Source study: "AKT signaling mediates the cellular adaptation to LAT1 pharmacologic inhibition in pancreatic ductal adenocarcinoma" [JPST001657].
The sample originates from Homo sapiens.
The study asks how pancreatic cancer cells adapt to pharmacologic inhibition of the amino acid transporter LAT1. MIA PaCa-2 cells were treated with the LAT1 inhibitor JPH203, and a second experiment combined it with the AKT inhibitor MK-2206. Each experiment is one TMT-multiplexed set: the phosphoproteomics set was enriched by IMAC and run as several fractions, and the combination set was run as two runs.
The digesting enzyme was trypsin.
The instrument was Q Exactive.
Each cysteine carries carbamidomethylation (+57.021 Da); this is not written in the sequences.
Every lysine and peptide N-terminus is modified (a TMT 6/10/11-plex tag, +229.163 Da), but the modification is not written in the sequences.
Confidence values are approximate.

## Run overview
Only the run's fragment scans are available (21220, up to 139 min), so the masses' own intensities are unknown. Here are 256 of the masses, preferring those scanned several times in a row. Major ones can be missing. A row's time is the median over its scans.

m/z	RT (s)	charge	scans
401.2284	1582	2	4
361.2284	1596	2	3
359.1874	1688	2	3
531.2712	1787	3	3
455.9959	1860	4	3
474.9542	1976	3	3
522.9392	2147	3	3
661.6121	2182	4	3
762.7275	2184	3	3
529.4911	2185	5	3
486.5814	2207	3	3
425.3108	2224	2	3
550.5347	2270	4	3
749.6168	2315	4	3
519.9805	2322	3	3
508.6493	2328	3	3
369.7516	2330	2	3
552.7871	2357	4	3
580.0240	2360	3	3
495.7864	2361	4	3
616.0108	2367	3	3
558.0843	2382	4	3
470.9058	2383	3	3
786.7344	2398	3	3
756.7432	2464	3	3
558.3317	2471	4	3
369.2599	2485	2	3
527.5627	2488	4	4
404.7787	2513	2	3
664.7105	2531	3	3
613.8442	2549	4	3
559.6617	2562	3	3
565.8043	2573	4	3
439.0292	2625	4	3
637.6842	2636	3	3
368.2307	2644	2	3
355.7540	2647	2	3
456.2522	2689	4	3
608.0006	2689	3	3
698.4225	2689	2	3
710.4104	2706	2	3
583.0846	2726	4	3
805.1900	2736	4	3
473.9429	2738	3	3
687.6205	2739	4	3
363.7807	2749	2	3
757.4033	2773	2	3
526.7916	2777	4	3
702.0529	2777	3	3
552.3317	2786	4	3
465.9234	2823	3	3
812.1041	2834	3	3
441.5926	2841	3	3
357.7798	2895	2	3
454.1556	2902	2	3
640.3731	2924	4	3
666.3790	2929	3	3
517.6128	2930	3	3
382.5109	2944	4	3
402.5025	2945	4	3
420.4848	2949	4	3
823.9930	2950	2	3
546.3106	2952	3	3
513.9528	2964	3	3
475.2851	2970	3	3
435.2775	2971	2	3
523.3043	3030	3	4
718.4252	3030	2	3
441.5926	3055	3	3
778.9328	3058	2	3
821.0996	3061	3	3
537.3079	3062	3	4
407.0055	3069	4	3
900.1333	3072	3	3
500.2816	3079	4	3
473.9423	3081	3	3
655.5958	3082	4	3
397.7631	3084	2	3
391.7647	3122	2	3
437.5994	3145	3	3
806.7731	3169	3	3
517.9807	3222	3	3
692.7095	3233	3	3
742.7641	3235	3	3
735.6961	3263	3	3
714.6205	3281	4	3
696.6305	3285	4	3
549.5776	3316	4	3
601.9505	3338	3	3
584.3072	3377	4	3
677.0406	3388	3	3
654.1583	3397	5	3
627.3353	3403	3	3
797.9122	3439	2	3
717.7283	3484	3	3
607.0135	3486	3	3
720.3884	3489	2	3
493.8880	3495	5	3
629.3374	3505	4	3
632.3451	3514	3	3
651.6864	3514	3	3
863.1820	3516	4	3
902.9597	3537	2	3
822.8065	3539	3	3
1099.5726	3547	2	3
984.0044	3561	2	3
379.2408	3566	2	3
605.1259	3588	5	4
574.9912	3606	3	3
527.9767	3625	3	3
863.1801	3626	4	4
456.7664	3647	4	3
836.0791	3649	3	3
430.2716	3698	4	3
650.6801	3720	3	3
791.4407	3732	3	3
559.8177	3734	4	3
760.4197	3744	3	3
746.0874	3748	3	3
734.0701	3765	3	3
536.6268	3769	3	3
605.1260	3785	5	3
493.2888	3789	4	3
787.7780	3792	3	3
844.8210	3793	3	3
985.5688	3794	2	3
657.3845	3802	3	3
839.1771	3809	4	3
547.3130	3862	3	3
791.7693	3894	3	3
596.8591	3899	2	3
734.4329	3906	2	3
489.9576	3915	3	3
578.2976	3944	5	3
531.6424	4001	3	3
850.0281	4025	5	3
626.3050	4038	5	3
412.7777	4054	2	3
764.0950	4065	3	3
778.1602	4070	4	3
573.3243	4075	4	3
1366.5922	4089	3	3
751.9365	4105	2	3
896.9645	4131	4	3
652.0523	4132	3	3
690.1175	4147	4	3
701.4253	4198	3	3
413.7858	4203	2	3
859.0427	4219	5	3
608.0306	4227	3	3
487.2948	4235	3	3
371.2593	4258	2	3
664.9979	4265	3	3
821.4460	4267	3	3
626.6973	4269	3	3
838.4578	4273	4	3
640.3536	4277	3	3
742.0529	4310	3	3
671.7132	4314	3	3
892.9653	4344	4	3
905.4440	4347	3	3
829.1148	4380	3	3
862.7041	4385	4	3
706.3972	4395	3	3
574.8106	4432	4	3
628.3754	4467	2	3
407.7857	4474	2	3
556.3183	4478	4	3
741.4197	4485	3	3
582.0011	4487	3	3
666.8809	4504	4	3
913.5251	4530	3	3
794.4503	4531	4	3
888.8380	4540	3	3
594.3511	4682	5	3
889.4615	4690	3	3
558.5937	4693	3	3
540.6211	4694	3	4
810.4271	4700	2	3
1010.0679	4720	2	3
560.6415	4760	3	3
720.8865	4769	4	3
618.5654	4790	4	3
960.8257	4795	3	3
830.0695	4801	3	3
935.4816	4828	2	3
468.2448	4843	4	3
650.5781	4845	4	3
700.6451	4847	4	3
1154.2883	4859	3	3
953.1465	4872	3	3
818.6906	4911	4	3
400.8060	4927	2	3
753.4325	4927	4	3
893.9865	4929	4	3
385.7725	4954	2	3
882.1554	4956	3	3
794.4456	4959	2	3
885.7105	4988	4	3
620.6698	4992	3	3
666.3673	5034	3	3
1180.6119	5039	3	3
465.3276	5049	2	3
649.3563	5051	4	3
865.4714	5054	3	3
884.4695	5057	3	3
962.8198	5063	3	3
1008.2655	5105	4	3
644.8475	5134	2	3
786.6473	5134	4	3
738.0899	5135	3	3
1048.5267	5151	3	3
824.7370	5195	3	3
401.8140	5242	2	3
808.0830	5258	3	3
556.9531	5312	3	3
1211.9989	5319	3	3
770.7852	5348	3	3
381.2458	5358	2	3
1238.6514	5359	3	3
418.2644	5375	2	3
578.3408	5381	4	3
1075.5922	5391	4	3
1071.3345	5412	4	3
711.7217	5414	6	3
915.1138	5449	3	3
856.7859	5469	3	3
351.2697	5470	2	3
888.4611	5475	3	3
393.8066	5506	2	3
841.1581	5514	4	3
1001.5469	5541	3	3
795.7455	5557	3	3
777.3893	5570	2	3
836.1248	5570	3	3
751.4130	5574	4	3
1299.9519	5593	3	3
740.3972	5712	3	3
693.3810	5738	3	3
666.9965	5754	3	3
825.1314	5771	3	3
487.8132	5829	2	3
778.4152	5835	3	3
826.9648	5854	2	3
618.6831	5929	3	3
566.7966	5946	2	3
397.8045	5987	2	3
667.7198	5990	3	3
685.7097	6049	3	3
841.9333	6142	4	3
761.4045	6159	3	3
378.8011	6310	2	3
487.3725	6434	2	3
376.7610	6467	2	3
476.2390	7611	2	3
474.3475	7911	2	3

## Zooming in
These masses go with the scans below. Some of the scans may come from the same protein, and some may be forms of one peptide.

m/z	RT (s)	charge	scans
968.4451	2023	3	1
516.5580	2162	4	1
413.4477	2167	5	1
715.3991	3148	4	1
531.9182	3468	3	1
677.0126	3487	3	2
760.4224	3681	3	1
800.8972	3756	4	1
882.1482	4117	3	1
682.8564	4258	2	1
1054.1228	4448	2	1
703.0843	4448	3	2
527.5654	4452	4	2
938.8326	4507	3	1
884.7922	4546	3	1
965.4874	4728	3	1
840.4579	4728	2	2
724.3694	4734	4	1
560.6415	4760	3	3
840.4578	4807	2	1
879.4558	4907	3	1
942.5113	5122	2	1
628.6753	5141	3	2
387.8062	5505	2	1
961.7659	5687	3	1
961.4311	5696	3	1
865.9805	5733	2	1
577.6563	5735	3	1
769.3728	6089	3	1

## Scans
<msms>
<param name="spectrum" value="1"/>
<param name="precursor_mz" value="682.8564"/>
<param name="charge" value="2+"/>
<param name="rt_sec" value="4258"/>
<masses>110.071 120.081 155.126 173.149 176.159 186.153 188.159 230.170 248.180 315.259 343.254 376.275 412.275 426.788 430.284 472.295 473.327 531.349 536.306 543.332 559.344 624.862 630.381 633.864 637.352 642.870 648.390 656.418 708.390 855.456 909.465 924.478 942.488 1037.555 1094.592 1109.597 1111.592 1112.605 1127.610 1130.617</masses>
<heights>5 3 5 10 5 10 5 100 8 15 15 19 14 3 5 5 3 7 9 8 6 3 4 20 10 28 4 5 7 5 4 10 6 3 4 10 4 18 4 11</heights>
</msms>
Marked peaks: intact tag at 230.170, prec-H3PO4++ at 633.864, y1+ at 376.275, a1+ at 315.259, b1+ at 343.254, b2-H3PO4+ at 412.275, y6-H3PO4+ at 924.478, y3+ at 637.352, y2+ at 536.306, y4+ at 708.390, b3-H3PO4+ at 559.344, y5+ at 855.456, b4-H3PO4+ at 630.381, imm F at 120.081
Proposed sequence: LS[Phospho]FATCK 99%
Protein: Protein Mis18-alpha (MIS18A, Q9NYP9)

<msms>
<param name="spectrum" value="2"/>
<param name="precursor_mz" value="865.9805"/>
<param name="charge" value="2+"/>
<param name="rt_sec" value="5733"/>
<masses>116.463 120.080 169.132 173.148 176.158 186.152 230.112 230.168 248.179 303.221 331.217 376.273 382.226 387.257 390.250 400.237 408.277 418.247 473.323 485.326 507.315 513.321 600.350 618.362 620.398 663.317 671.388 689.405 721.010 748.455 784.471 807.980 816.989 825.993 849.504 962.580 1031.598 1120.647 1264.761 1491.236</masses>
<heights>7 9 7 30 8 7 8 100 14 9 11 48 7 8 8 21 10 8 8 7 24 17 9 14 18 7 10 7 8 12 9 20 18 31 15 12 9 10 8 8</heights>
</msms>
Marked peaks: intact tag at 230.168, y1+ at 376.273, y2+ at 507.315, b2-H3PO4+ at 400.237, prec-H3PO4++ at 816.989, y3+ at 620.398, b3-H3PO4+ at 513.321, y5+ at 849.504, y6+ at 962.580, y4+ at 748.455, b1+ at 331.217, b5-H3PO4+ at 671.388, y8+ at 1120.647, a1+ at 303.221, b6-H3PO4+ at 784.471, b4-H3PO4+ at 600.350, internal TQ at 230.112
Proposed sequence: TS[Phospho]LSALTQLMK 80%; or TSLS[Phospho]ALTQLMK 20%
Protein: Syntaxin-binding protein 3 (STXBP3, O00186)

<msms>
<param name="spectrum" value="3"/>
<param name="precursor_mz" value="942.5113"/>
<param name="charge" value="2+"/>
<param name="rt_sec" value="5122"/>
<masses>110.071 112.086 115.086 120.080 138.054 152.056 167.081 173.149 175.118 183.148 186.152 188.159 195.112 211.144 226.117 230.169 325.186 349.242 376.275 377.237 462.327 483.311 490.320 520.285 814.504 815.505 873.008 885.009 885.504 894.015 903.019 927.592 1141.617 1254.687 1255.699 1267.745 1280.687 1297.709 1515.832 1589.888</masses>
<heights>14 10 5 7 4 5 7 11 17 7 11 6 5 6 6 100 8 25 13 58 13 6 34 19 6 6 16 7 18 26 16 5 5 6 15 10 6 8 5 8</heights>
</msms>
Marked peaks: intact tag at 230.169, b1+ at 377.237, b2+ at 490.320, a1+ at 349.242, y4+ at 520.285, y1+ at 175.118, a2+ at 462.327, imm R-NH3 at 112.086, internal PLN at 325.186, imm F at 120.080, b5+ 13C at 815.505, b5+ at 814.504
Proposed sequence: FLPLNIRNS[Phospho]PFTR 98%
Protein: E3 ubiquitin-protein ligase RBBP6 (RBBP6, Q7Z6E9)

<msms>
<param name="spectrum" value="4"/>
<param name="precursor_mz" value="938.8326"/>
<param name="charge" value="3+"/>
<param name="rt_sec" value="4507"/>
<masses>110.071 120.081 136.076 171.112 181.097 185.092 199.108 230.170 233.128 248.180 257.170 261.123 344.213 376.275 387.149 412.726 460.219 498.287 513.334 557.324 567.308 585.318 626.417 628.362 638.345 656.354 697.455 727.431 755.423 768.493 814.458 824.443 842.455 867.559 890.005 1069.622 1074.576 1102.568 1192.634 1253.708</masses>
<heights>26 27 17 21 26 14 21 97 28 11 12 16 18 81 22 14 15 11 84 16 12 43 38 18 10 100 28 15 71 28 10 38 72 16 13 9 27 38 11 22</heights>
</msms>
Marked peaks: b6+ at 656.354, intact tag at 230.170, y2+ at 513.334, y1+ at 376.275, b8+ at 842.455, b7+ at 755.423, b5+ at 585.318, y3+ at 626.417, b8-H2O+ at 824.443, b10+ at 1102.568, internal PY-CO at 233.128, y5+ at 768.493, y4+ at 697.455, imm F at 120.081, a10+ at 1074.576, imm H at 110.071, internal PT-H2O at 181.097, internal PSSD at 387.149, y10+ at 1253.708, internal AV at 171.112, internal PT at 199.108, a6+ at 628.362, b2+ at 344.213, imm Y at 136.076, y6+ at 867.559, a5+ at 557.324, internal PY at 261.123, internal PTFN at 460.219, a7+ at 727.431, internal SP at 185.092, b5-H2O+ at 567.308, y2++ at 257.170, b4+ at 498.287, a8+ at 814.458, b6-H2O+ at 638.345, y8+ at 1069.622
Proposed sequence: GGPGSAVSPYPTFNPSSDVAALHK 99%
Protein: Annexin A1 (ANXA1, P04083)

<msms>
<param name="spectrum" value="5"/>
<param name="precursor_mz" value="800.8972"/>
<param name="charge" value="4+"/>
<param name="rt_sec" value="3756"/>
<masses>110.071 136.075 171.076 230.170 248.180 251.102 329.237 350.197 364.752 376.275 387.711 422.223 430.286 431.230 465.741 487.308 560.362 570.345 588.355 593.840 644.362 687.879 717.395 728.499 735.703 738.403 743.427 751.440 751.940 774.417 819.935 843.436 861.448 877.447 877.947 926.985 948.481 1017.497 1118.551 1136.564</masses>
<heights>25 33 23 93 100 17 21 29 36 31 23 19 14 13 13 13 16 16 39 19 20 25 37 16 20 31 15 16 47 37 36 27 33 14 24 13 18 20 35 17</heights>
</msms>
Marked peaks: intact tag at 230.170, b4+ at 588.355, b6+ at 774.417, b5+ at 717.395, y14-H3PO4++ at 819.935, y4++ at 364.752, b10-H2O+ at 1118.551, imm Y at 136.075, b7+ at 861.448, y13-H3PO4++ at 738.403, y1+ at 376.275, b7-H2O+ at 843.436, y12-H3PO4++ at 687.879, y15-H3PO4++ 13C at 877.947, b1+ at 329.237, b9-H2O+ at 1017.497, y11-H3PO4++ at 644.362, y10-H3PO4++ at 593.840, b8+ at 948.481, b10+ at 1136.564, a4+ at 560.362, b4-H2O+ at 570.345, y4+ at 728.499, b2+ at 430.286, y15-H3PO4++ at 877.447, y16-H3PO4++ at 926.985, b3+ at 487.308
Proposed sequence: VTGTEGSSSTLVDYTSTSSTGGS[Phospho]PVRK picked at isotope +1 55%; or VTGTEGSSSTLVDYTSTS[Phospho]STGGSPVRK picked at isotope +1 20%; or VTGTEGSSSTLVDYTSTSS[Phospho]TGGSPVRK picked at isotope +1 15%; or VTGTEGSSSTLVDYTSTSST[Phospho]GGSPVRK picked at isotope +1 5%
Protein: E3 ubiquitin-protein ligase RBBP6 (RBBP6, Q7Z6E9)

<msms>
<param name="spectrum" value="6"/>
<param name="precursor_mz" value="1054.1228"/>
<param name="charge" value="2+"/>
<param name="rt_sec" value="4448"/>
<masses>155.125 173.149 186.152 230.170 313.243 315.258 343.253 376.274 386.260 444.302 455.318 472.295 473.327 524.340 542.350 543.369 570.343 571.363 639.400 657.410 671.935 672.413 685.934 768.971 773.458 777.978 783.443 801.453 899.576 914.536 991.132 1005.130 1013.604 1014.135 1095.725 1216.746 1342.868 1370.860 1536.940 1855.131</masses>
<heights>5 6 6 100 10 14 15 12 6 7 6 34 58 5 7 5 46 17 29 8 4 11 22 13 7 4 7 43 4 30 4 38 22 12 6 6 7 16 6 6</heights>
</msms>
Marked peaks: intact tag at 230.170, y2+ at 473.327, b5+ at 801.453, prec-H3PO4++ at 1005.130, b2+ at 472.295, b6+ at 914.536, y4-H3PO4+ at 639.400, b7+ at 1013.604, b8++ at 685.934, b3+ at 571.363, b8+ at 1370.860, b1+ at 343.253, a1+ at 315.258, b10-H3PO4++ at 768.971, y1+ at 376.274, b4+ at 672.413, b5-H2O+ at 783.443, a5+ at 773.458, a8+ at 1342.868, y3-H3PO4+ at 542.350, a2+ at 444.302, y2-H2O+ at 455.318, y6-H3PO4+ at 1095.725, b10-H3PO4+ at 1536.940, a3+ at 543.369
Proposed sequence: LEVTEIVKPS[Phospho]PK 99%
Protein: E3 ubiquitin-protein ligase RBBP6 (RBBP6, Q7Z6E9)

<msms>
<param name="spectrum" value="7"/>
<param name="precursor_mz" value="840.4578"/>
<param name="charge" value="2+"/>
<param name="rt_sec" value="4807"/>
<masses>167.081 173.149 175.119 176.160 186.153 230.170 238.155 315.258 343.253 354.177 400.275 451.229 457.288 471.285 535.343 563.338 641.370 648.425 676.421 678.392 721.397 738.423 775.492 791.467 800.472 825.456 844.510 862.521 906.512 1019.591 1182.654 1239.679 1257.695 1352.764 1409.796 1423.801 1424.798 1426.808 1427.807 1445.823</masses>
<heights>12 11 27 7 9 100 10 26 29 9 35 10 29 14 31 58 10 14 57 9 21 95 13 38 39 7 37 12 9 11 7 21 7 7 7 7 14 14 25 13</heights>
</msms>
Marked peaks: intact tag at 230.170, y6+ at 738.423, b3+ at 563.338, b4+ at 676.421, prec-H3PO4++ at 791.467, b6-H3PO4+ at 844.510, b2+ at 400.275, a3+ at 535.343, b1+ at 343.253, y1+ at 175.119, a1+ at 315.258, y6-NH3+ at 721.397, y11-H3PO4+ at 1239.679, a4+ at 648.425, b5+ at 775.492, y9-H3PO4+ at 1019.591, internal PPQQ at 451.229, y5+ at 641.370, y8-H3PO4+ at 906.512, internal PQQ at 354.177, y10-H3PO4+ at 1182.654
Proposed sequence: LGYLVS[Phospho]PPQQIR 99%
Protein: E3 ubiquitin-protein ligase RBBP6 (RBBP6, Q7Z6E9)

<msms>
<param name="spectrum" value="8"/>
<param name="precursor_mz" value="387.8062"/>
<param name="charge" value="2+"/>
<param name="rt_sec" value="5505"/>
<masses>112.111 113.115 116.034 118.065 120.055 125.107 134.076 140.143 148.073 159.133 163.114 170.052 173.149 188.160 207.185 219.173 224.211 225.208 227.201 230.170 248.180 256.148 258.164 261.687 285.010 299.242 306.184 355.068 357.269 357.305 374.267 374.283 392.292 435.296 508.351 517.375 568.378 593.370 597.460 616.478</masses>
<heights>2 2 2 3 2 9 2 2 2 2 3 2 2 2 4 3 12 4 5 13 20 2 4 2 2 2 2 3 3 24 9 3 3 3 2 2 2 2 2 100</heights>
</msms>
Marked peaks: no assignments
Proposed sequence: not identified

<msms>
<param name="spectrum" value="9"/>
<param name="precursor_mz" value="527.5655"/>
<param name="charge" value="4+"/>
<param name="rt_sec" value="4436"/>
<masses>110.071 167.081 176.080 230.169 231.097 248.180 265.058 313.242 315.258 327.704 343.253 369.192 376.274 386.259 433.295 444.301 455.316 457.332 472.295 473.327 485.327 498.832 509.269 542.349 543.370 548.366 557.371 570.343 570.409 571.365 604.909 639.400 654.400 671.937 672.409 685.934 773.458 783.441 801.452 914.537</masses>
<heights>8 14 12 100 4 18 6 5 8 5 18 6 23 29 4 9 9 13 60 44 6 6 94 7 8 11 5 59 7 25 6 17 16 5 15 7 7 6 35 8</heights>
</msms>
Same neutral mass as scan 6, at another charge and at about the same time. Shared peaks include scan 6's b2+, b3+, b4+, b5+, b6+, b8++, y1+ and y2+.
Marked peaks: intact tag at 230.169, b2+ at 472.295, y2+ at 473.327, b5+ at 801.452, b3+ at 571.365, y1+ at 376.274, b1+ at 343.253, y4-H3PO4+ at 639.400, b4-H2O+ at 654.400, b4+ at 672.409, internal VK at 457.332, y6-H3PO4++ at 548.366, y2-H2O+ at 455.316, a2+ at 444.301, b6+ at 914.537, a3+ at 543.370, a1+ at 315.258, b8++ at 685.934, a5+ at 773.458, y3-H3PO4+ at 542.349, b5-H2O+ at 783.441, y4++ at 369.192, y7-H3PO4++ at 604.909, y5-H3PO4++ at 498.832, internal PS[Phospho] at 265.058, internal TE at 231.097
Proposed sequence: LEVTEIVKPS[Phospho]PK 99%
Protein: E3 ubiquitin-protein ligase RBBP6 (RBBP6, Q7Z6E9)

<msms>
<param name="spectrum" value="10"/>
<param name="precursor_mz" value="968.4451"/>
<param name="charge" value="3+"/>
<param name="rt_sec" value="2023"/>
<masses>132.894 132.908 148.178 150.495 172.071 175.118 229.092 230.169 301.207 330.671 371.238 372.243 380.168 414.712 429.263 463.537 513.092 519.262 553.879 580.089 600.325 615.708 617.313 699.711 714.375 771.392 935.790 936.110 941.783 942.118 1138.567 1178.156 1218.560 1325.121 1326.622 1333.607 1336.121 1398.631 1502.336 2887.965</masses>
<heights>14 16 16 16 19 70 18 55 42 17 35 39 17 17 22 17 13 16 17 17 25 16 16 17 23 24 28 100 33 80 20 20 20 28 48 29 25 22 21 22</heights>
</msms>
Marked peaks: y1+ at 175.118, intact tag at 230.169, b1+ at 301.207, b2+ at 372.243, y3+ at 371.238, prec-H3PO4+++ at 935.790, b6+ at 600.325, b9+ at 771.392, b8+ at 714.375, b3+ at 429.263, b20+ at 1398.631, internal GGG at 172.071, internal GGGG at 229.092
Proposed sequence: AAGGGGGGGGGGGGGGGGGGVGGGGAGGGAGGGRS[Phospho]PVR 60%
Protein: Short stature homeobox protein 2 (SHOX2, O60902), if the peptide is right

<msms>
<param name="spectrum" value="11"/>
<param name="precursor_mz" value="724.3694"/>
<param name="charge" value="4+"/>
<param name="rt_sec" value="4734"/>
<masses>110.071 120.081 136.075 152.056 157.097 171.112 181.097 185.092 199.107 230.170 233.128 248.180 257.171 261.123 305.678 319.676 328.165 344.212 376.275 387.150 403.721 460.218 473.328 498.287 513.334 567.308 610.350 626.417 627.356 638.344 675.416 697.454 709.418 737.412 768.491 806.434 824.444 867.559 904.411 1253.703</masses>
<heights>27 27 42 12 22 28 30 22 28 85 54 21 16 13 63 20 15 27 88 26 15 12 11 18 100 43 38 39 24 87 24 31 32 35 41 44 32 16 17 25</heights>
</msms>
Against scan 4, this peptide measures about 79.97 Da heavier. The peaks in common include that scan's y1+, y2+, y2++, y3+, y4+, y5+, y6+ and y10+.
Marked peaks: y2+ at 513.334, y1+ at 376.275, b6-H3PO4+ at 638.344, intact tag at 230.170, internal PY-CO at 233.128, b5-H3PO4+ at 567.308, imm Y at 136.075, y5+ at 768.491, y3+ at 626.417, b7-H3PO4+ at 737.412, b8-H3PO4+ at 824.444, y4+ at 697.454, internal PT-H2O at 181.097, internal AV at 171.112, internal PT at 199.107, imm H at 110.071, imm F at 120.081, b2+ at 344.212, internal PSSD at 387.150, y10+ at 1253.703, y10++ at 627.356, internal SP at 185.092, internal SP-CO at 157.097, b4+ at 498.287, b8-H2O+ at 904.411, y2++ at 257.171, y6+ at 867.559, internal PY at 261.123, internal PTFN at 460.218
Proposed sequence: GGPGS[Phospho]AVSPYPTFNPSSDVAALHK 99%
Protein: Annexin A1 (ANXA1, P04083)

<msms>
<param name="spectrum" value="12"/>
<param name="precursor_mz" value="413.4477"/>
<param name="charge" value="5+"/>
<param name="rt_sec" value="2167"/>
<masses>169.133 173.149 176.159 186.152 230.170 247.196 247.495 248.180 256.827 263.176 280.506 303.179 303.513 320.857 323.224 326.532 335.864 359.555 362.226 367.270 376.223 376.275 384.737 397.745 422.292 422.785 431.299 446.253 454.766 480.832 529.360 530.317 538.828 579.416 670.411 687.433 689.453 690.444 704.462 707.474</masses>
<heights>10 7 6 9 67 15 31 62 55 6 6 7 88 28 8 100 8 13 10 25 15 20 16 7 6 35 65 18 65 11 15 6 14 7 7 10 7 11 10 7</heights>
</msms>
Marked peaks: intact tag at 230.170, b6-H3PO4++ at 454.766, y3++ at 431.299, b4+++ at 256.827, y3-NH3++ at 422.785, y2++ at 367.270, y1+ at 376.275, b4++ at 384.737, y5++ at 529.360, b4-NH3++ at 376.223, y4++ at 480.832, b2-NH3++ at 263.176, b5+++ at 280.506
Proposed sequence: RRPEAS[Phospho]PVQKK 99%
Protein: MAP7 domain-containing protein 1 (MAP7D1, Q3KQU3)

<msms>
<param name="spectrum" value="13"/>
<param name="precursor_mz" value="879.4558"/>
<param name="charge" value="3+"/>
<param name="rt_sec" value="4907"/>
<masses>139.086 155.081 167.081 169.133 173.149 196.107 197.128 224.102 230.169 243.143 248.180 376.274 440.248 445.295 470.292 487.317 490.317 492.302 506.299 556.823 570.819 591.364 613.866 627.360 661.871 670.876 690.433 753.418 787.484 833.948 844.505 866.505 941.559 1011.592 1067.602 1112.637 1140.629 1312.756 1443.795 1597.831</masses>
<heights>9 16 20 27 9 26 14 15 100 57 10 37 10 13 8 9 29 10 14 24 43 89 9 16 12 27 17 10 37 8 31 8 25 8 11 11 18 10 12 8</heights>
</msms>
Marked peaks: intact tag at 230.169, y3+ at 591.364, b7++ at 570.819, y1+ at 376.274, y5+ at 787.484, y6+ at 844.505, y2+ at 490.317, internal PV-CO at 169.133, b9++ at 670.876, y7+ at 941.559, b7+ at 1140.629, y4+ at 690.433, b8++ at 627.360, internal PG at 155.081, b6++ at 506.299, internal PV at 197.128, b9-H2O++ at 661.871, a7+ at 1112.637, y9-H3PO4+ at 1067.602, b4-NH3+ at 753.418, b2+ at 487.317, b2-NH3+ at 470.292, b5-NH3+ at 866.505, b6+ at 1011.592, b12-H3PO4+ at 1597.831
Proposed sequence: TRPWLQELSMGS[Phospho]PGPVTNK 75%; or TRPWLQELS[Phospho]MGSPGPVTNK 10%
Protein: AP-4 complex accessory subunit Tepsin (TEPSIN, Q96N21)

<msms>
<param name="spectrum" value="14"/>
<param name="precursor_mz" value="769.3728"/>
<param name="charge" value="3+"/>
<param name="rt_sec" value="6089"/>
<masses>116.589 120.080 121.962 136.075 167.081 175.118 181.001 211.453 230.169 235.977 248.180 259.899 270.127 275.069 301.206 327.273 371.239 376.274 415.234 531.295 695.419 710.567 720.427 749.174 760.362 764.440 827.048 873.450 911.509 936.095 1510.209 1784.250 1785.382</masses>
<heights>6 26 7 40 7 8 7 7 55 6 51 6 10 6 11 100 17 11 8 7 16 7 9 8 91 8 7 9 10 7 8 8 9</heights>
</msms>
Marked peaks: b5+ at 760.362, intact tag at 230.169, imm Y at 136.075, imm F at 120.080, y3+ at 371.239, y6+ at 695.419, b1+ at 301.206, y8-H3PO4+ at 911.509, b6+ at 873.450, y7-H3PO4+ at 764.440, y1+ at 175.118, b3+ at 531.295
Proposed sequence: ATENDIYNFFS[Phospho]PLNPVR 90%
Protein: Heterogeneous nuclear ribonucleoprotein H (HNRNPH1, P31943) (or a close relative)

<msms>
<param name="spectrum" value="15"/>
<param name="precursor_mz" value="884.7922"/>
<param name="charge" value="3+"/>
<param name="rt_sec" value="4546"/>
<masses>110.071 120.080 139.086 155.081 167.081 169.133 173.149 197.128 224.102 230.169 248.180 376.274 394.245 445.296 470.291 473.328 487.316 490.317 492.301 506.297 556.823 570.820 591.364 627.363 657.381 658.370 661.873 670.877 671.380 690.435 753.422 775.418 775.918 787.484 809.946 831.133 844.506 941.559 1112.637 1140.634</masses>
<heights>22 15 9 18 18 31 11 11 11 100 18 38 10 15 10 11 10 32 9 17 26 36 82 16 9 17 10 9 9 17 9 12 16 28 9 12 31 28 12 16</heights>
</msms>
Marked peaks: intact tag at 230.169, y3+ at 591.364, y1+ at 376.274, b7++ at 570.820, y2+ at 490.317, internal PV-CO at 169.133, y6+ at 844.506, y5+ at 787.484, y7+ at 941.559, internal PG at 155.081, y4+ at 690.435, b6++ at 506.297, b7+ at 1140.634, b8++ at 627.363, a7+ at 1112.637, internal PV at 197.128, y5++ at 394.245, b2-NH3+ at 470.291, b2+ at 487.316, b9-H2O++ at 661.873, b9++ 13C at 671.380, b4-NH3+ at 753.422, b9++ at 670.877
Proposed sequence: TRPWLQELSM[Oxidation]GS[Phospho]PGPVTNK 80%; or TRPWLQELS[Phospho]M[Oxidation]GSPGPVTNK 15%
Protein: AP-4 complex accessory subunit Tepsin (TEPSIN, Q96N21)

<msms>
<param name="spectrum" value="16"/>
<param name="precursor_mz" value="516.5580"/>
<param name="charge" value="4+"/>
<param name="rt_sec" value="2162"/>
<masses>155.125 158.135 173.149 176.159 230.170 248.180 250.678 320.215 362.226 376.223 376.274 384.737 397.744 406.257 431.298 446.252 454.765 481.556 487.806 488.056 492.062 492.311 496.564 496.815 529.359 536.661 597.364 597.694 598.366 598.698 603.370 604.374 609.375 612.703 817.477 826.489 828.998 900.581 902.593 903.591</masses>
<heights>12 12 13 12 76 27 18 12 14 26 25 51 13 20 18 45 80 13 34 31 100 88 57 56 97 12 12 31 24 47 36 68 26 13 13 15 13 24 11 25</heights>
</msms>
The same neutral mass as scan 12, at another charge and at about the same time. Shared peaks include that scan's b4++, y1+, y3++ and y5++.
Marked peaks: prec-H3PO4++++ at 492.062, y5++ at 529.359, prec-H3PO4++++ 13C at 492.311, b6-H3PO4++ at 454.765, intact tag at 230.170, b4++ at 384.737, b4-NH3++ at 376.223, y1+ at 376.274, y3++ at 431.298, b3++ at 320.215
Proposed sequence: RRPEAS[Phospho]PVQKK 99%
Protein: MAP7 domain-containing protein 1 (MAP7D1, Q3KQU3)

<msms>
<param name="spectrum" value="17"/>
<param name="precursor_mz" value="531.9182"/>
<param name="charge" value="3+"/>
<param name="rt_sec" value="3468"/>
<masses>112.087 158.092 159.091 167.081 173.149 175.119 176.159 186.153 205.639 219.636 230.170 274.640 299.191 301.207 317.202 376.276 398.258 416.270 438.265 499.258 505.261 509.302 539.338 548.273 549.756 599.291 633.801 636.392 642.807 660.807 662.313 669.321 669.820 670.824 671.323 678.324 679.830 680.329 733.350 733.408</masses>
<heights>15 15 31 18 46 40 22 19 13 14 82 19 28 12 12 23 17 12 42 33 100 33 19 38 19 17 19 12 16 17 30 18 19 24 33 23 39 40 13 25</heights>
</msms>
Marked peaks: intact tag at 230.170, y1+ at 175.119, b3+ at 548.273, prec-H3PO4+++ at 499.258, b5+ at 662.313, y1-NH3+ at 158.092, imm R-NH3 at 112.087, b6+ at 733.350
Proposed sequence: TCGGGASYS[Phospho]LRR 45%; or TCGGGASY[Phospho]SLRR 25%; or TCGGGAS[Phospho]YSLRR 20%
Protein: ADAMTS-like protein 3 (ADAMTSL3, P82987) (or a close relative)

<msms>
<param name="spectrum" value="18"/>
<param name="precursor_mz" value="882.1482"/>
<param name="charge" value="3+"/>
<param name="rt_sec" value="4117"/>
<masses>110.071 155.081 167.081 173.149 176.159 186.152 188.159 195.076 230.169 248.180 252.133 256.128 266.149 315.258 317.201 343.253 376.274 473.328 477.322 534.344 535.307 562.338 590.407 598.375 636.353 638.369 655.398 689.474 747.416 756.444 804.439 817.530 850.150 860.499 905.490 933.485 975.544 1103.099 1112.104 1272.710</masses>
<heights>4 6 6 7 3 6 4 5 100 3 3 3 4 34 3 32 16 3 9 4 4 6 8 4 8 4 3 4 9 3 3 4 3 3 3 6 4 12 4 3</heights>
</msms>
Marked peaks: intact tag at 230.169, a1+ at 315.258, b1+ at 343.253, y1+ at 376.274, y2+ at 477.322, y3+ at 590.407, y9++ at 636.353, y5+ at 817.530, b12-H3PO4++ at 638.369, b4+ at 598.375, y4+ at 689.474, internal PGT at 256.128
Proposed sequence: IPGTPGAGGRLS[Phospho]PENNQVLTK 90%
Protein: Transcription initiation factor TFIID subunit 12 (TAF12, Q16514)

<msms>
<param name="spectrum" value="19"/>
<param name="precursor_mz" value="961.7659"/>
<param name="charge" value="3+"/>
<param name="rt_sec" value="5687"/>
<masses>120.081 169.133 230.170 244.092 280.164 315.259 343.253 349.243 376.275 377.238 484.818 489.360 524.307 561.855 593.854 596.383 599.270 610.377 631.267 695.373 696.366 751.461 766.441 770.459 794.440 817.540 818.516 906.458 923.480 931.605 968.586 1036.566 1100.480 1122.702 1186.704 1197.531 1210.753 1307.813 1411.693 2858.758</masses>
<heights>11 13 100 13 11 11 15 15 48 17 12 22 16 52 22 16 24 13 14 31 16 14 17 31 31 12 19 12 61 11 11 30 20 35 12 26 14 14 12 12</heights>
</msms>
Marked peaks: intact tag at 230.170, b6+ at 923.480, b4+ at 695.373, b5+ at 794.440, b7+ at 1036.566, a5+ at 766.441, b1+ at 377.238, b2+ at 524.307, a1+ at 349.243, y12-H3PO4++ at 631.267, b6-NH3+ at 906.458, imm F at 120.081
Proposed sequence: FFGNVELMQDLPPAS[Phospho]SSCPSM[Oxidation]SR picked at isotope +1 60%; or FFGNVELM[Oxidation]QDLPPASSSCPS[Phospho]MSR picked at isotope +1 5%; or FFGNVELM[Oxidation]QDLPPASSSCPSMS[Phospho]R picked at isotope +1 5%; or FFGNVELM[Oxidation]QDLPPASS[Phospho]SCPSMSR picked at isotope +1 5%
Protein: UPF0688 protein C1orf174 (C1orf174, Q8IYL3), if the peptide is right

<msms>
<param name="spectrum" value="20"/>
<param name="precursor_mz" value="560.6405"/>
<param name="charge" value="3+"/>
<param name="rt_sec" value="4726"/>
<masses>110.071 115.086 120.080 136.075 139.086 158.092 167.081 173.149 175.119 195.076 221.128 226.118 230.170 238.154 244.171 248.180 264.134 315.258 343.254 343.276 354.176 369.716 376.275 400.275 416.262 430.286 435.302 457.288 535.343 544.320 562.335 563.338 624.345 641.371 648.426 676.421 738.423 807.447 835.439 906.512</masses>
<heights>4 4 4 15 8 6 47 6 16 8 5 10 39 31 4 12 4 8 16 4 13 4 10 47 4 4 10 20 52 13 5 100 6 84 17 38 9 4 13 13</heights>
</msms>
Same neutral mass as scan 7, in a different charge state. The peaks in common include that scan's b1+, b2+, b3+, b4+, y1+, y5+ and y6+.
Marked peaks: b3+ at 563.338, y5+ at 641.371, a3+ at 535.343, b2+ at 400.275, intact tag at 230.170, b4+ at 676.421, a4+ at 648.426, b1+ at 343.254, y1+ at 175.119, imm Y at 136.075, y8-H3PO4+ at 906.512, internal PQQ at 354.176, y4+ at 544.320, internal PQ at 226.118, y6+ at 738.423, a1+ at 315.258, y5-NH3+ at 624.345, y1-NH3+ at 158.092, y3+ at 416.262, y7-H3PO4+ at 807.447, y6++ at 369.716
Proposed sequence: LGYLVS[Phospho]PPQQIR 99%
Protein: E3 ubiquitin-protein ligase RBBP6 (RBBP6, Q7Z6E9)

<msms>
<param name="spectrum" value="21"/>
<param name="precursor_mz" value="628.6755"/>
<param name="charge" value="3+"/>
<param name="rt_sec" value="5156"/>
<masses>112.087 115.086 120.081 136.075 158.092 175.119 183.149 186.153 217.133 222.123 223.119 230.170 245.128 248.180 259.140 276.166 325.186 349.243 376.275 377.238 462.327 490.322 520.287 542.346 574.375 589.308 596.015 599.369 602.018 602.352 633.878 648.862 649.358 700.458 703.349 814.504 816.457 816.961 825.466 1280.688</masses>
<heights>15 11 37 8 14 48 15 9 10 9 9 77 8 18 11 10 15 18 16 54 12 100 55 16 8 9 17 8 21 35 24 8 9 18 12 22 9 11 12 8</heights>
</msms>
Same neutral mass as scan 3, in a different charge state. Shared peaks include that scan's b1+, b2+, b5+, y1+ and y4+.
Marked peaks: b2+ at 490.322, intact tag at 230.170, y4+ at 520.287, b1+ at 377.238, y1+ at 175.119, imm F at 120.081, b9-H3PO4++ at 633.878, b5+ at 814.504, a1+ at 349.243, b4+ at 700.458, prec-H3PO4+++ at 596.015, b7++ at 542.346, imm R-NH3 at 112.087, internal PLN at 325.186, y1-NH3+ at 158.092, y6-H3PO4+ at 703.349, a2+ at 462.327, y2-NH3+ at 259.140, y2+ at 276.166, internal PF-CO at 217.133, y5-H3PO4+ at 589.308, internal PF at 245.128, b8++ at 599.369, y11-H3PO4++ at 648.862
Proposed sequence: FLPLNIRNS[Phospho]PFTR 99%
Protein: E3 ubiquitin-protein ligase RBBP6 (RBBP6, Q7Z6E9)

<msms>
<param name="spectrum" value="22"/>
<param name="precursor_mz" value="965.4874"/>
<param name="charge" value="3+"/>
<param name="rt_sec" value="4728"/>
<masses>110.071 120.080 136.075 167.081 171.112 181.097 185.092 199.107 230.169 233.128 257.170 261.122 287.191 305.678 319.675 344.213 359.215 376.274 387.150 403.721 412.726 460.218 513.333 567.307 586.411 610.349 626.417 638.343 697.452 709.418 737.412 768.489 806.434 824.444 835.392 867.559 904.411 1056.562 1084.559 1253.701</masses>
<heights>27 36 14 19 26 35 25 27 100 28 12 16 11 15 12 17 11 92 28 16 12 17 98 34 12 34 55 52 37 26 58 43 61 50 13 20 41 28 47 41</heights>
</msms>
The same neutral mass as scan 11, in a different charge state and at about the same time. Recurring here: scan 11's y1+, y2+, y2++, y3+, y4+, y5+, y6+ and y10+.
Marked peaks: intact tag at 230.169, y2+ at 513.333, y1+ at 376.274, b7-H3PO4+ at 737.412, y3+ at 626.417, b6-H3PO4+ at 638.343, b8-H3PO4+ at 824.444, b10-H3PO4+ at 1084.559, y5+ at 768.489, y10+ at 1253.701, b8-H2O+ at 904.411, y4+ at 697.452, imm F at 120.080, internal PT-H2O at 181.097, b5-H3PO4+ at 567.307, internal PSSD at 387.150, internal PY-CO at 233.128, imm H at 110.071, internal PT at 199.107, internal AV at 171.112, internal SP at 185.092, y6+ at 867.559, internal SP-H2O at 167.081, b2+ at 344.213, internal PTFN at 460.218, internal PY at 261.122, imm Y at 136.075, b7+ at 835.392, y2++ at 257.170, b1+ at 287.191
Proposed sequence: GGPGS[Phospho]AVSPYPTFNPSSDVAALHK 99%
Protein: Annexin A1 (ANXA1, P04083)

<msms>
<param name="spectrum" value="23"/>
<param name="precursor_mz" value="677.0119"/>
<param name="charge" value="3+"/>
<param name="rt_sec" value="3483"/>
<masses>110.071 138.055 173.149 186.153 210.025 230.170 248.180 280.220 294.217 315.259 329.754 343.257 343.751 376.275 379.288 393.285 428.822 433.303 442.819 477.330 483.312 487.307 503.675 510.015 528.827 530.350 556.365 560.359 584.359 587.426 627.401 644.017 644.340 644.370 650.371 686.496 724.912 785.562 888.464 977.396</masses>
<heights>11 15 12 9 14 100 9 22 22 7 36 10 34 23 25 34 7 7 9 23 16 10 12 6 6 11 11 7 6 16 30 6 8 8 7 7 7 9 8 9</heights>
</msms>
Marked peaks: intact tag at 230.170, b3++ at 393.285, b2++ at 343.751, y1+ at 376.275, b1++ at 294.217, b1+ at 587.426, b3+ at 785.562, b2+ at 686.496
Proposed sequence: KVVET[Phospho]EDAY[Phospho]K 90%
Protein: Ras-related protein Rab-35 (RAB35, Q15286)

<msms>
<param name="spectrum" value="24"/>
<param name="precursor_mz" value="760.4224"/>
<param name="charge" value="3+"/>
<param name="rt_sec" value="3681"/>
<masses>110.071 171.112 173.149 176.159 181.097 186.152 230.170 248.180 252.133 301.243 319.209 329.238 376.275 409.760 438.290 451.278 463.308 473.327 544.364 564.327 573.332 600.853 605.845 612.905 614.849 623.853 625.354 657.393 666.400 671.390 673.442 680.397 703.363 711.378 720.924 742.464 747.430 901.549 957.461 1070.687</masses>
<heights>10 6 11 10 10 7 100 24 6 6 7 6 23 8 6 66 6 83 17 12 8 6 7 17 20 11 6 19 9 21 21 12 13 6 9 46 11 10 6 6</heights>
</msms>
Marked peaks: intact tag at 230.170, y2+ at 473.327, y1+ at 376.275, b9-H2O++ at 614.849, y3+ at 544.364, b9++ at 623.853
Proposed sequence: RTLATQQAM[Oxidation]GMLSTAPK 40%; or RTLATQQAMGM[Oxidation]LSTAPK 15%
Protein: Tetratricopeptide repeat protein 23 (TTC23, Q5W5X9), if the peptide is right

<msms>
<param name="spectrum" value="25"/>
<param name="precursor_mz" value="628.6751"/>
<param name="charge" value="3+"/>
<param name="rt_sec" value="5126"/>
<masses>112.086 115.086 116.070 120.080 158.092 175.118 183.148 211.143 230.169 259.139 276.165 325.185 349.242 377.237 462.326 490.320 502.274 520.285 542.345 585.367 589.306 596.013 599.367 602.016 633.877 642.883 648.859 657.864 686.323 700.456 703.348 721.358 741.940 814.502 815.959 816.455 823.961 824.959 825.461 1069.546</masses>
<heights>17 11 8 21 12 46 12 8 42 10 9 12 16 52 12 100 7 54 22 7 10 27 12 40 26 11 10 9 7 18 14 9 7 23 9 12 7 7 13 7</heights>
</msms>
The same precursor as scan 21. Recurring here: scan 21's b2+, b4+, b5+, b7++, b8++, y1+, y2+ and y4+.
Marked peaks: b2+ at 490.320, y4+ at 520.285, b1+ at 377.237, y1+ at 175.118, intact tag at 230.169, prec-H3PO4+++ at 596.013, b9-H3PO4++ at 633.877, b5+ at 814.502, b7++ at 542.345, imm F at 120.080, b4+ at 700.456, imm R-NH3 at 112.086, a1+ at 349.242, y6-H3PO4+ at 703.348, y1-NH3+ at 158.092, b8++ at 599.367, internal LP-CO at 183.148, a2+ at 462.326, internal PLN at 325.185, y11-H3PO4++ at 648.859, y2-NH3+ at 259.139, y5-H3PO4+ at 589.306, y2+ at 276.165, internal LP at 211.143, y4-H2O+ at 502.274
Proposed sequence: FLPLNIRNS[Phospho]PFTR 99%
Protein: E3 ubiquitin-protein ligase RBBP6 (RBBP6, Q7Z6E9)

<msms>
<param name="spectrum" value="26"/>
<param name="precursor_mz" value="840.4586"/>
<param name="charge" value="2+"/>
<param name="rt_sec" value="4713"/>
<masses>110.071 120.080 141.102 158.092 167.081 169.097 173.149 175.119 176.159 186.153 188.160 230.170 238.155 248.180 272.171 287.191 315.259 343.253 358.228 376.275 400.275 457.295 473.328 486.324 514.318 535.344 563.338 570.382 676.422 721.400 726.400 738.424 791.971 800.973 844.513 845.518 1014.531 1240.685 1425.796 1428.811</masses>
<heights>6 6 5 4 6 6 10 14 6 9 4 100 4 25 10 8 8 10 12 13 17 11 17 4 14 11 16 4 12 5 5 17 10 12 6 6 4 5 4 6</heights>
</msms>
Same precursor as scan 7, but 2 min earlier. Shared peaks include scan 7's b1+, b2+, b3+, b4+, y1+ and y6+.
Marked peaks: intact tag at 230.170, b2+ at 400.275, y6+ at 738.424, b3+ at 563.338, y1+ at 175.119, b4+ at 676.422, a3+ at 535.344, b1+ at 343.253, a1+ at 315.259, b6-H3PO4+ at 844.513, y6-NH3+ at 721.400, y1-NH3+ at 158.092
Proposed sequence: LGYLVS[Phospho]PPQQIR 99%
Protein: E3 ubiquitin-protein ligase RBBP6 (RBBP6, Q7Z6E9)

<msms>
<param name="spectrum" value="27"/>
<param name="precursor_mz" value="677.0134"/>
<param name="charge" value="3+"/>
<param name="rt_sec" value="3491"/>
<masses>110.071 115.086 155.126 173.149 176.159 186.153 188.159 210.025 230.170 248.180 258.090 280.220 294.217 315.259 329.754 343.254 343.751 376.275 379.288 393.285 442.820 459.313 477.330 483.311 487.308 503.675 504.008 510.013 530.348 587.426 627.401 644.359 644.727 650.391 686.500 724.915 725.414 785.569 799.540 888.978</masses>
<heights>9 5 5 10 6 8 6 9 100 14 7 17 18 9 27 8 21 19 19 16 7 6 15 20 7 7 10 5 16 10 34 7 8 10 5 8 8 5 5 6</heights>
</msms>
The same precursor as scan 23 and at about the same time. The peaks in common include scan 23's b1+, b1++, b2+, b2++, b3+, b3++ and y1+.
Marked peaks: intact tag at 230.170, b2++ at 343.751, y1+ at 376.275, b1++ at 294.217, b3++ at 393.285, b1+ at 587.426, prec-H3PO4+++ at 644.359, b2+ at 686.500, b3+ at 785.569
Proposed sequence: KVVET[Phospho]EDAY[Phospho]K 90%
Protein: Ras-related protein Rab-35 (RAB35, Q15286)

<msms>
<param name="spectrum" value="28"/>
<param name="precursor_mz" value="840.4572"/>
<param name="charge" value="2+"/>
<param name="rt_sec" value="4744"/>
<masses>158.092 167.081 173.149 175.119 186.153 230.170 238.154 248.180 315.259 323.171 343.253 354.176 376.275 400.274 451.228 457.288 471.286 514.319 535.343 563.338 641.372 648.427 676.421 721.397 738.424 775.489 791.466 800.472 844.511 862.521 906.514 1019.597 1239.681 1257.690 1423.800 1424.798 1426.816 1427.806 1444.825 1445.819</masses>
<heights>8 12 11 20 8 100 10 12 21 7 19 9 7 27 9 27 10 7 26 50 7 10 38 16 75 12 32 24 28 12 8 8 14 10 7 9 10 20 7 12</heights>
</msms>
Same neutral mass as scan 20, in a different charge state and at about the same time. Shared peaks include scan 20's b1+, b2+, b3+, b4+, y1+, y5+ and y6+.
Marked peaks: intact tag at 230.170, y6+ at 738.424, b3+ at 563.338, b4+ at 676.421, prec-H3PO4++ at 791.466, b6-H3PO4+ at 844.511, b2+ at 400.274, a3+ at 535.343, a1+ at 315.259, y1+ at 175.119, b1+ at 343.253, y6-NH3+ at 721.397, y11-H3PO4+ at 1239.681, b5+ at 775.489, a4+ at 648.427, internal PPQQ at 451.228, internal PQQ at 354.176, y8-H3PO4+ at 906.514, y1-NH3+ at 158.092, y9-H3PO4+ at 1019.597, internal PPQ at 323.171, y5+ at 641.372
Proposed sequence: LGYLVS[Phospho]PPQQIR 99%
Protein: E3 ubiquitin-protein ligase RBBP6 (RBBP6, Q7Z6E9)

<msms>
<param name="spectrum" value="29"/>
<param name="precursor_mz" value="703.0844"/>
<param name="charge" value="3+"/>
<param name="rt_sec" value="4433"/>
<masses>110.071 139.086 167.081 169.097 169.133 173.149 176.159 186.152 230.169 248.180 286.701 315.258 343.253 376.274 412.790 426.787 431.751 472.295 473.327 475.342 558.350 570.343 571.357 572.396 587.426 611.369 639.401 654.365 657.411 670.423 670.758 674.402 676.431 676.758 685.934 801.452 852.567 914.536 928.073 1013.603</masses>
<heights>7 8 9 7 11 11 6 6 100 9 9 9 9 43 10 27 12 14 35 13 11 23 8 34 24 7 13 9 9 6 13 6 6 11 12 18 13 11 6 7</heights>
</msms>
Same neutral mass as scan 6, in a different charge state and at about the same time. Shared peaks include that scan's b2+, b3+, b5+, b6+, b7+, b8++, y1+ and y2+.
Marked peaks: intact tag at 230.169, y1+ at 376.274, y2+ at 473.327, b5+ at 801.452, b2+ at 472.295, prec-H3PO4+++ 13C at 670.758, y4-H3PO4+ at 639.401, b8++ at 685.934, b6+ at 914.536, b1+ at 343.253, a1+ at 315.258, b3+ at 571.357, b7+ at 1013.603, prec-H3PO4+++ at 670.423
Proposed sequence: LEVTEIVKPS[Phospho]PK 99%
Protein: E3 ubiquitin-protein ligase RBBP6 (RBBP6, Q7Z6E9)

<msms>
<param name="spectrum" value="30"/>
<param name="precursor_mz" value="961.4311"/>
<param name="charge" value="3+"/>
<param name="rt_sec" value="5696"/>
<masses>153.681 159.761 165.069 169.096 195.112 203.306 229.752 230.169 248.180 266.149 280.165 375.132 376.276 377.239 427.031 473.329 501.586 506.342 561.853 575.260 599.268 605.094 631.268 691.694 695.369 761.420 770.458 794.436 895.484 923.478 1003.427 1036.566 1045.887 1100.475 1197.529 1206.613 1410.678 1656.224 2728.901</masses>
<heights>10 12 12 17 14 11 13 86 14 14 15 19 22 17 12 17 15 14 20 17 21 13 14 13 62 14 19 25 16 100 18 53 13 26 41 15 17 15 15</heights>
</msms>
Marked peaks: b6+ at 923.478, intact tag at 230.169, b4+ at 695.369, b7+ at 1036.566, b5+ at 794.436, internal MQD at 375.132, b1+ at 377.239, y5-H3PO4+ at 575.260, b10+ at 1410.678, a6+ at 895.484, internal PPA at 266.149, y12-H3PO4++ at 631.268
Proposed sequence: FFGNVELMQDLPPASSSCPS[Phospho]M[Oxidation]SR 45%; or FFGNVELMQDLPPASSSCPSM[Oxidation]S[Phospho]R 40%
Protein: UPF0688 protein C1orf174 (C1orf174, Q8IYL3)

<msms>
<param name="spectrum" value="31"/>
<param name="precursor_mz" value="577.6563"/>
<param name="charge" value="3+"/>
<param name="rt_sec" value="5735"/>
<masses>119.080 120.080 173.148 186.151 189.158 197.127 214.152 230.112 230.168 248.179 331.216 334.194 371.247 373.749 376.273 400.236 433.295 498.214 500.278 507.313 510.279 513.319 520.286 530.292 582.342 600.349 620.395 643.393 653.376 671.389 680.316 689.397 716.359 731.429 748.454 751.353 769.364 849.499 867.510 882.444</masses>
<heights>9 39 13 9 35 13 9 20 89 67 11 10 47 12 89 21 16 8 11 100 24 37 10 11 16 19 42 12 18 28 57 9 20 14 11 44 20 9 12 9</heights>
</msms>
Marked peaks: y2+ at 507.313, y1+ at 376.273, intact tag at 230.168, b4-H2O+ at 680.316, b5-H2O+ at 751.353, y3+ at 620.395, b3-H3PO4+ at 513.319, b5-H3PO4+ at 671.389, b2-H3PO4+ at 400.236, b5+ at 769.364, internal TQ at 230.112, b4-H3PO4+ at 600.349, y4-NH3+ at 731.429, y4+ at 748.454, b1+ at 331.216, y5+ at 849.499, b6+ at 882.444, b2+ at 498.214
Proposed sequence: TS[Phospho]LSALTQLMK 98%
Protein: Syntaxin-binding protein 3 (STXBP3, O00186)

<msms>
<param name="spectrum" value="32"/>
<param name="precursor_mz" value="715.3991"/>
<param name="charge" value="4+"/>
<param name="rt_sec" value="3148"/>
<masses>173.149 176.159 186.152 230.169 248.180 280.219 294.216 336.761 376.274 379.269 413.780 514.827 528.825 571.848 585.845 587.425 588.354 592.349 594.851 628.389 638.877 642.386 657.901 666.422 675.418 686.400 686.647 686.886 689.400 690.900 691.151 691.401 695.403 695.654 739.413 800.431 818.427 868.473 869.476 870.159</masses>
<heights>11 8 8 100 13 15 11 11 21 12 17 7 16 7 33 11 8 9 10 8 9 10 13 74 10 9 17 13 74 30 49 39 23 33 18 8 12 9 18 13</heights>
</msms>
Marked peaks: intact tag at 230.169, y4+ at 689.400, prec-H3PO4++++ 13C at 691.151, prec-H3PO4++++ 13C2 at 691.401, b7-H3PO4++ at 585.845, prec-H3PO4++++ at 690.900, y1+ at 376.274, y9++ at 739.413, b4-H3PO4++ at 413.780, b6-H3PO4++ at 528.825, y8-H2O++ at 686.886, b3++ at 379.269, b1+ at 587.425, b1++ at 294.216, b8-H3PO4++ at 642.386, y7++ at 638.877, y3+ at 592.349, y6++ at 588.354, y5-H2O+ at 800.431
Proposed sequence: KIGS[Phospho]TENISNTKEPSEK 90%; or KIGST[Phospho]ENISNTKEPSEK 5%
Protein: E3 ubiquitin-protein ligase RBBP6 (RBBP6, Q7Z6E9)

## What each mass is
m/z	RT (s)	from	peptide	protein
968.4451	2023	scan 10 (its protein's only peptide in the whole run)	AAGGGGGGGGGGGGGGGGGGVGGGGAGGGAGGGRS[Phospho]PVR (uncertain)	SHOX2, if the peptide is right (rests on one peptide)
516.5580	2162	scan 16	RRPEAS[Phospho]PVQKK	MAP7D1
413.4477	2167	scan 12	RRPEAS[Phospho]PVQKK	MAP7D1
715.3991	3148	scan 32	KIGS[Phospho]TENISNTKEPSEK (site uncertain)	RBBP6
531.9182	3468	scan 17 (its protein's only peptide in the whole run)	TCGGGASYS[Phospho]LRR (site uncertain)	ADAMTSL3 (or a close relative) (rests on one peptide)
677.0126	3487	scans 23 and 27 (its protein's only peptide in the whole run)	KVVET[Phospho]EDAY[Phospho]K	RAB35 (rests on one peptide)
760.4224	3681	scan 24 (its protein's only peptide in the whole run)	RTLATQQAM[Oxidation]GMLSTAPK (only a guess)	TTC23, if the peptide is right (rests on one peptide)
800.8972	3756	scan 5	VTGTEGSSSTLVDYTSTSSTGGS[Phospho]PVRK picked at isotope +1 (site uncertain)	RBBP6
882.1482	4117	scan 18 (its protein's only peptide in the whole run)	IPGTPGAGGRLS[Phospho]PENNQVLTK	TAF12 (rests on one peptide)
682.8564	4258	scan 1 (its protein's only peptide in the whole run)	LS[Phospho]FATCK	MIS18A (rests on one peptide)
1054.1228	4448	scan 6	LEVTEIVKPS[Phospho]PK	RBBP6
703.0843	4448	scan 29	LEVTEIVKPS[Phospho]PK	RBBP6
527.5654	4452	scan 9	LEVTEIVKPS[Phospho]PK	RBBP6
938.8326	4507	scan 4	GGPGSAVSPYPTFNPSSDVAALHK	ANXA1
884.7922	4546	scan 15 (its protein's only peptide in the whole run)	TRPWLQELSM[Oxidation]GS[Phospho]PGPVTNK (site uncertain)	TEPSIN (rests on one peptide)
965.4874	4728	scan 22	GGPGS[Phospho]AVSPYPTFNPSSDVAALHK	ANXA1
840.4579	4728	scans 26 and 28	LGYLVS[Phospho]PPQQIR	RBBP6
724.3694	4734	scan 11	GGPGS[Phospho]AVSPYPTFNPSSDVAALHK	ANXA1
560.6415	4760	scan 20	LGYLVS[Phospho]PPQQIR	RBBP6
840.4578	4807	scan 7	LGYLVS[Phospho]PPQQIR	RBBP6
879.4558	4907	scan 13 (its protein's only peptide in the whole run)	TRPWLQELSMGS[Phospho]PGPVTNK (site uncertain)	TEPSIN (rests on one peptide)
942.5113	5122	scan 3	FLPLNIRNS[Phospho]PFTR	RBBP6
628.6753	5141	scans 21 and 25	FLPLNIRNS[Phospho]PFTR	RBBP6
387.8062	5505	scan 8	unknown	-
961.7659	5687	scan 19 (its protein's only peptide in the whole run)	FFGNVELMQDLPPAS[Phospho]SSCPSM[Oxidation]SR picked at isotope +1 (uncertain)	C1orf174, if the peptide is right (rests on one peptide)
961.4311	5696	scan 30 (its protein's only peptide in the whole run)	FFGNVELMQDLPPASSSCPS[Phospho]M[Oxidation]SR (site uncertain)	C1orf174 (rests on one peptide)
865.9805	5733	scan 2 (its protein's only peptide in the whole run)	TS[Phospho]LSALTQLMK (site uncertain)	STXBP3 (rests on one peptide)
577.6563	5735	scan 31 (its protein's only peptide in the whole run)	TS[Phospho]LSALTQLMK	STXBP3 (rests on one peptide)
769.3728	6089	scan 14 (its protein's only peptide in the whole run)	ATENDIYNFFS[Phospho]PLNPVR	HNRNPH1 (or a close relative) (rests on one peptide)

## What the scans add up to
- Scans 3, 5, 6, 7, 9, 20, 21, 25, 26, 28, 29 and 32: 5 peptides of E3 ubiquitin-protein ligase RBBP6 (RBBP6, Q7Z6E9). These scans cover residues 511-522, 865-877, 1170-1181, 1218-1234 and 1255-1281 of its 1792 residues.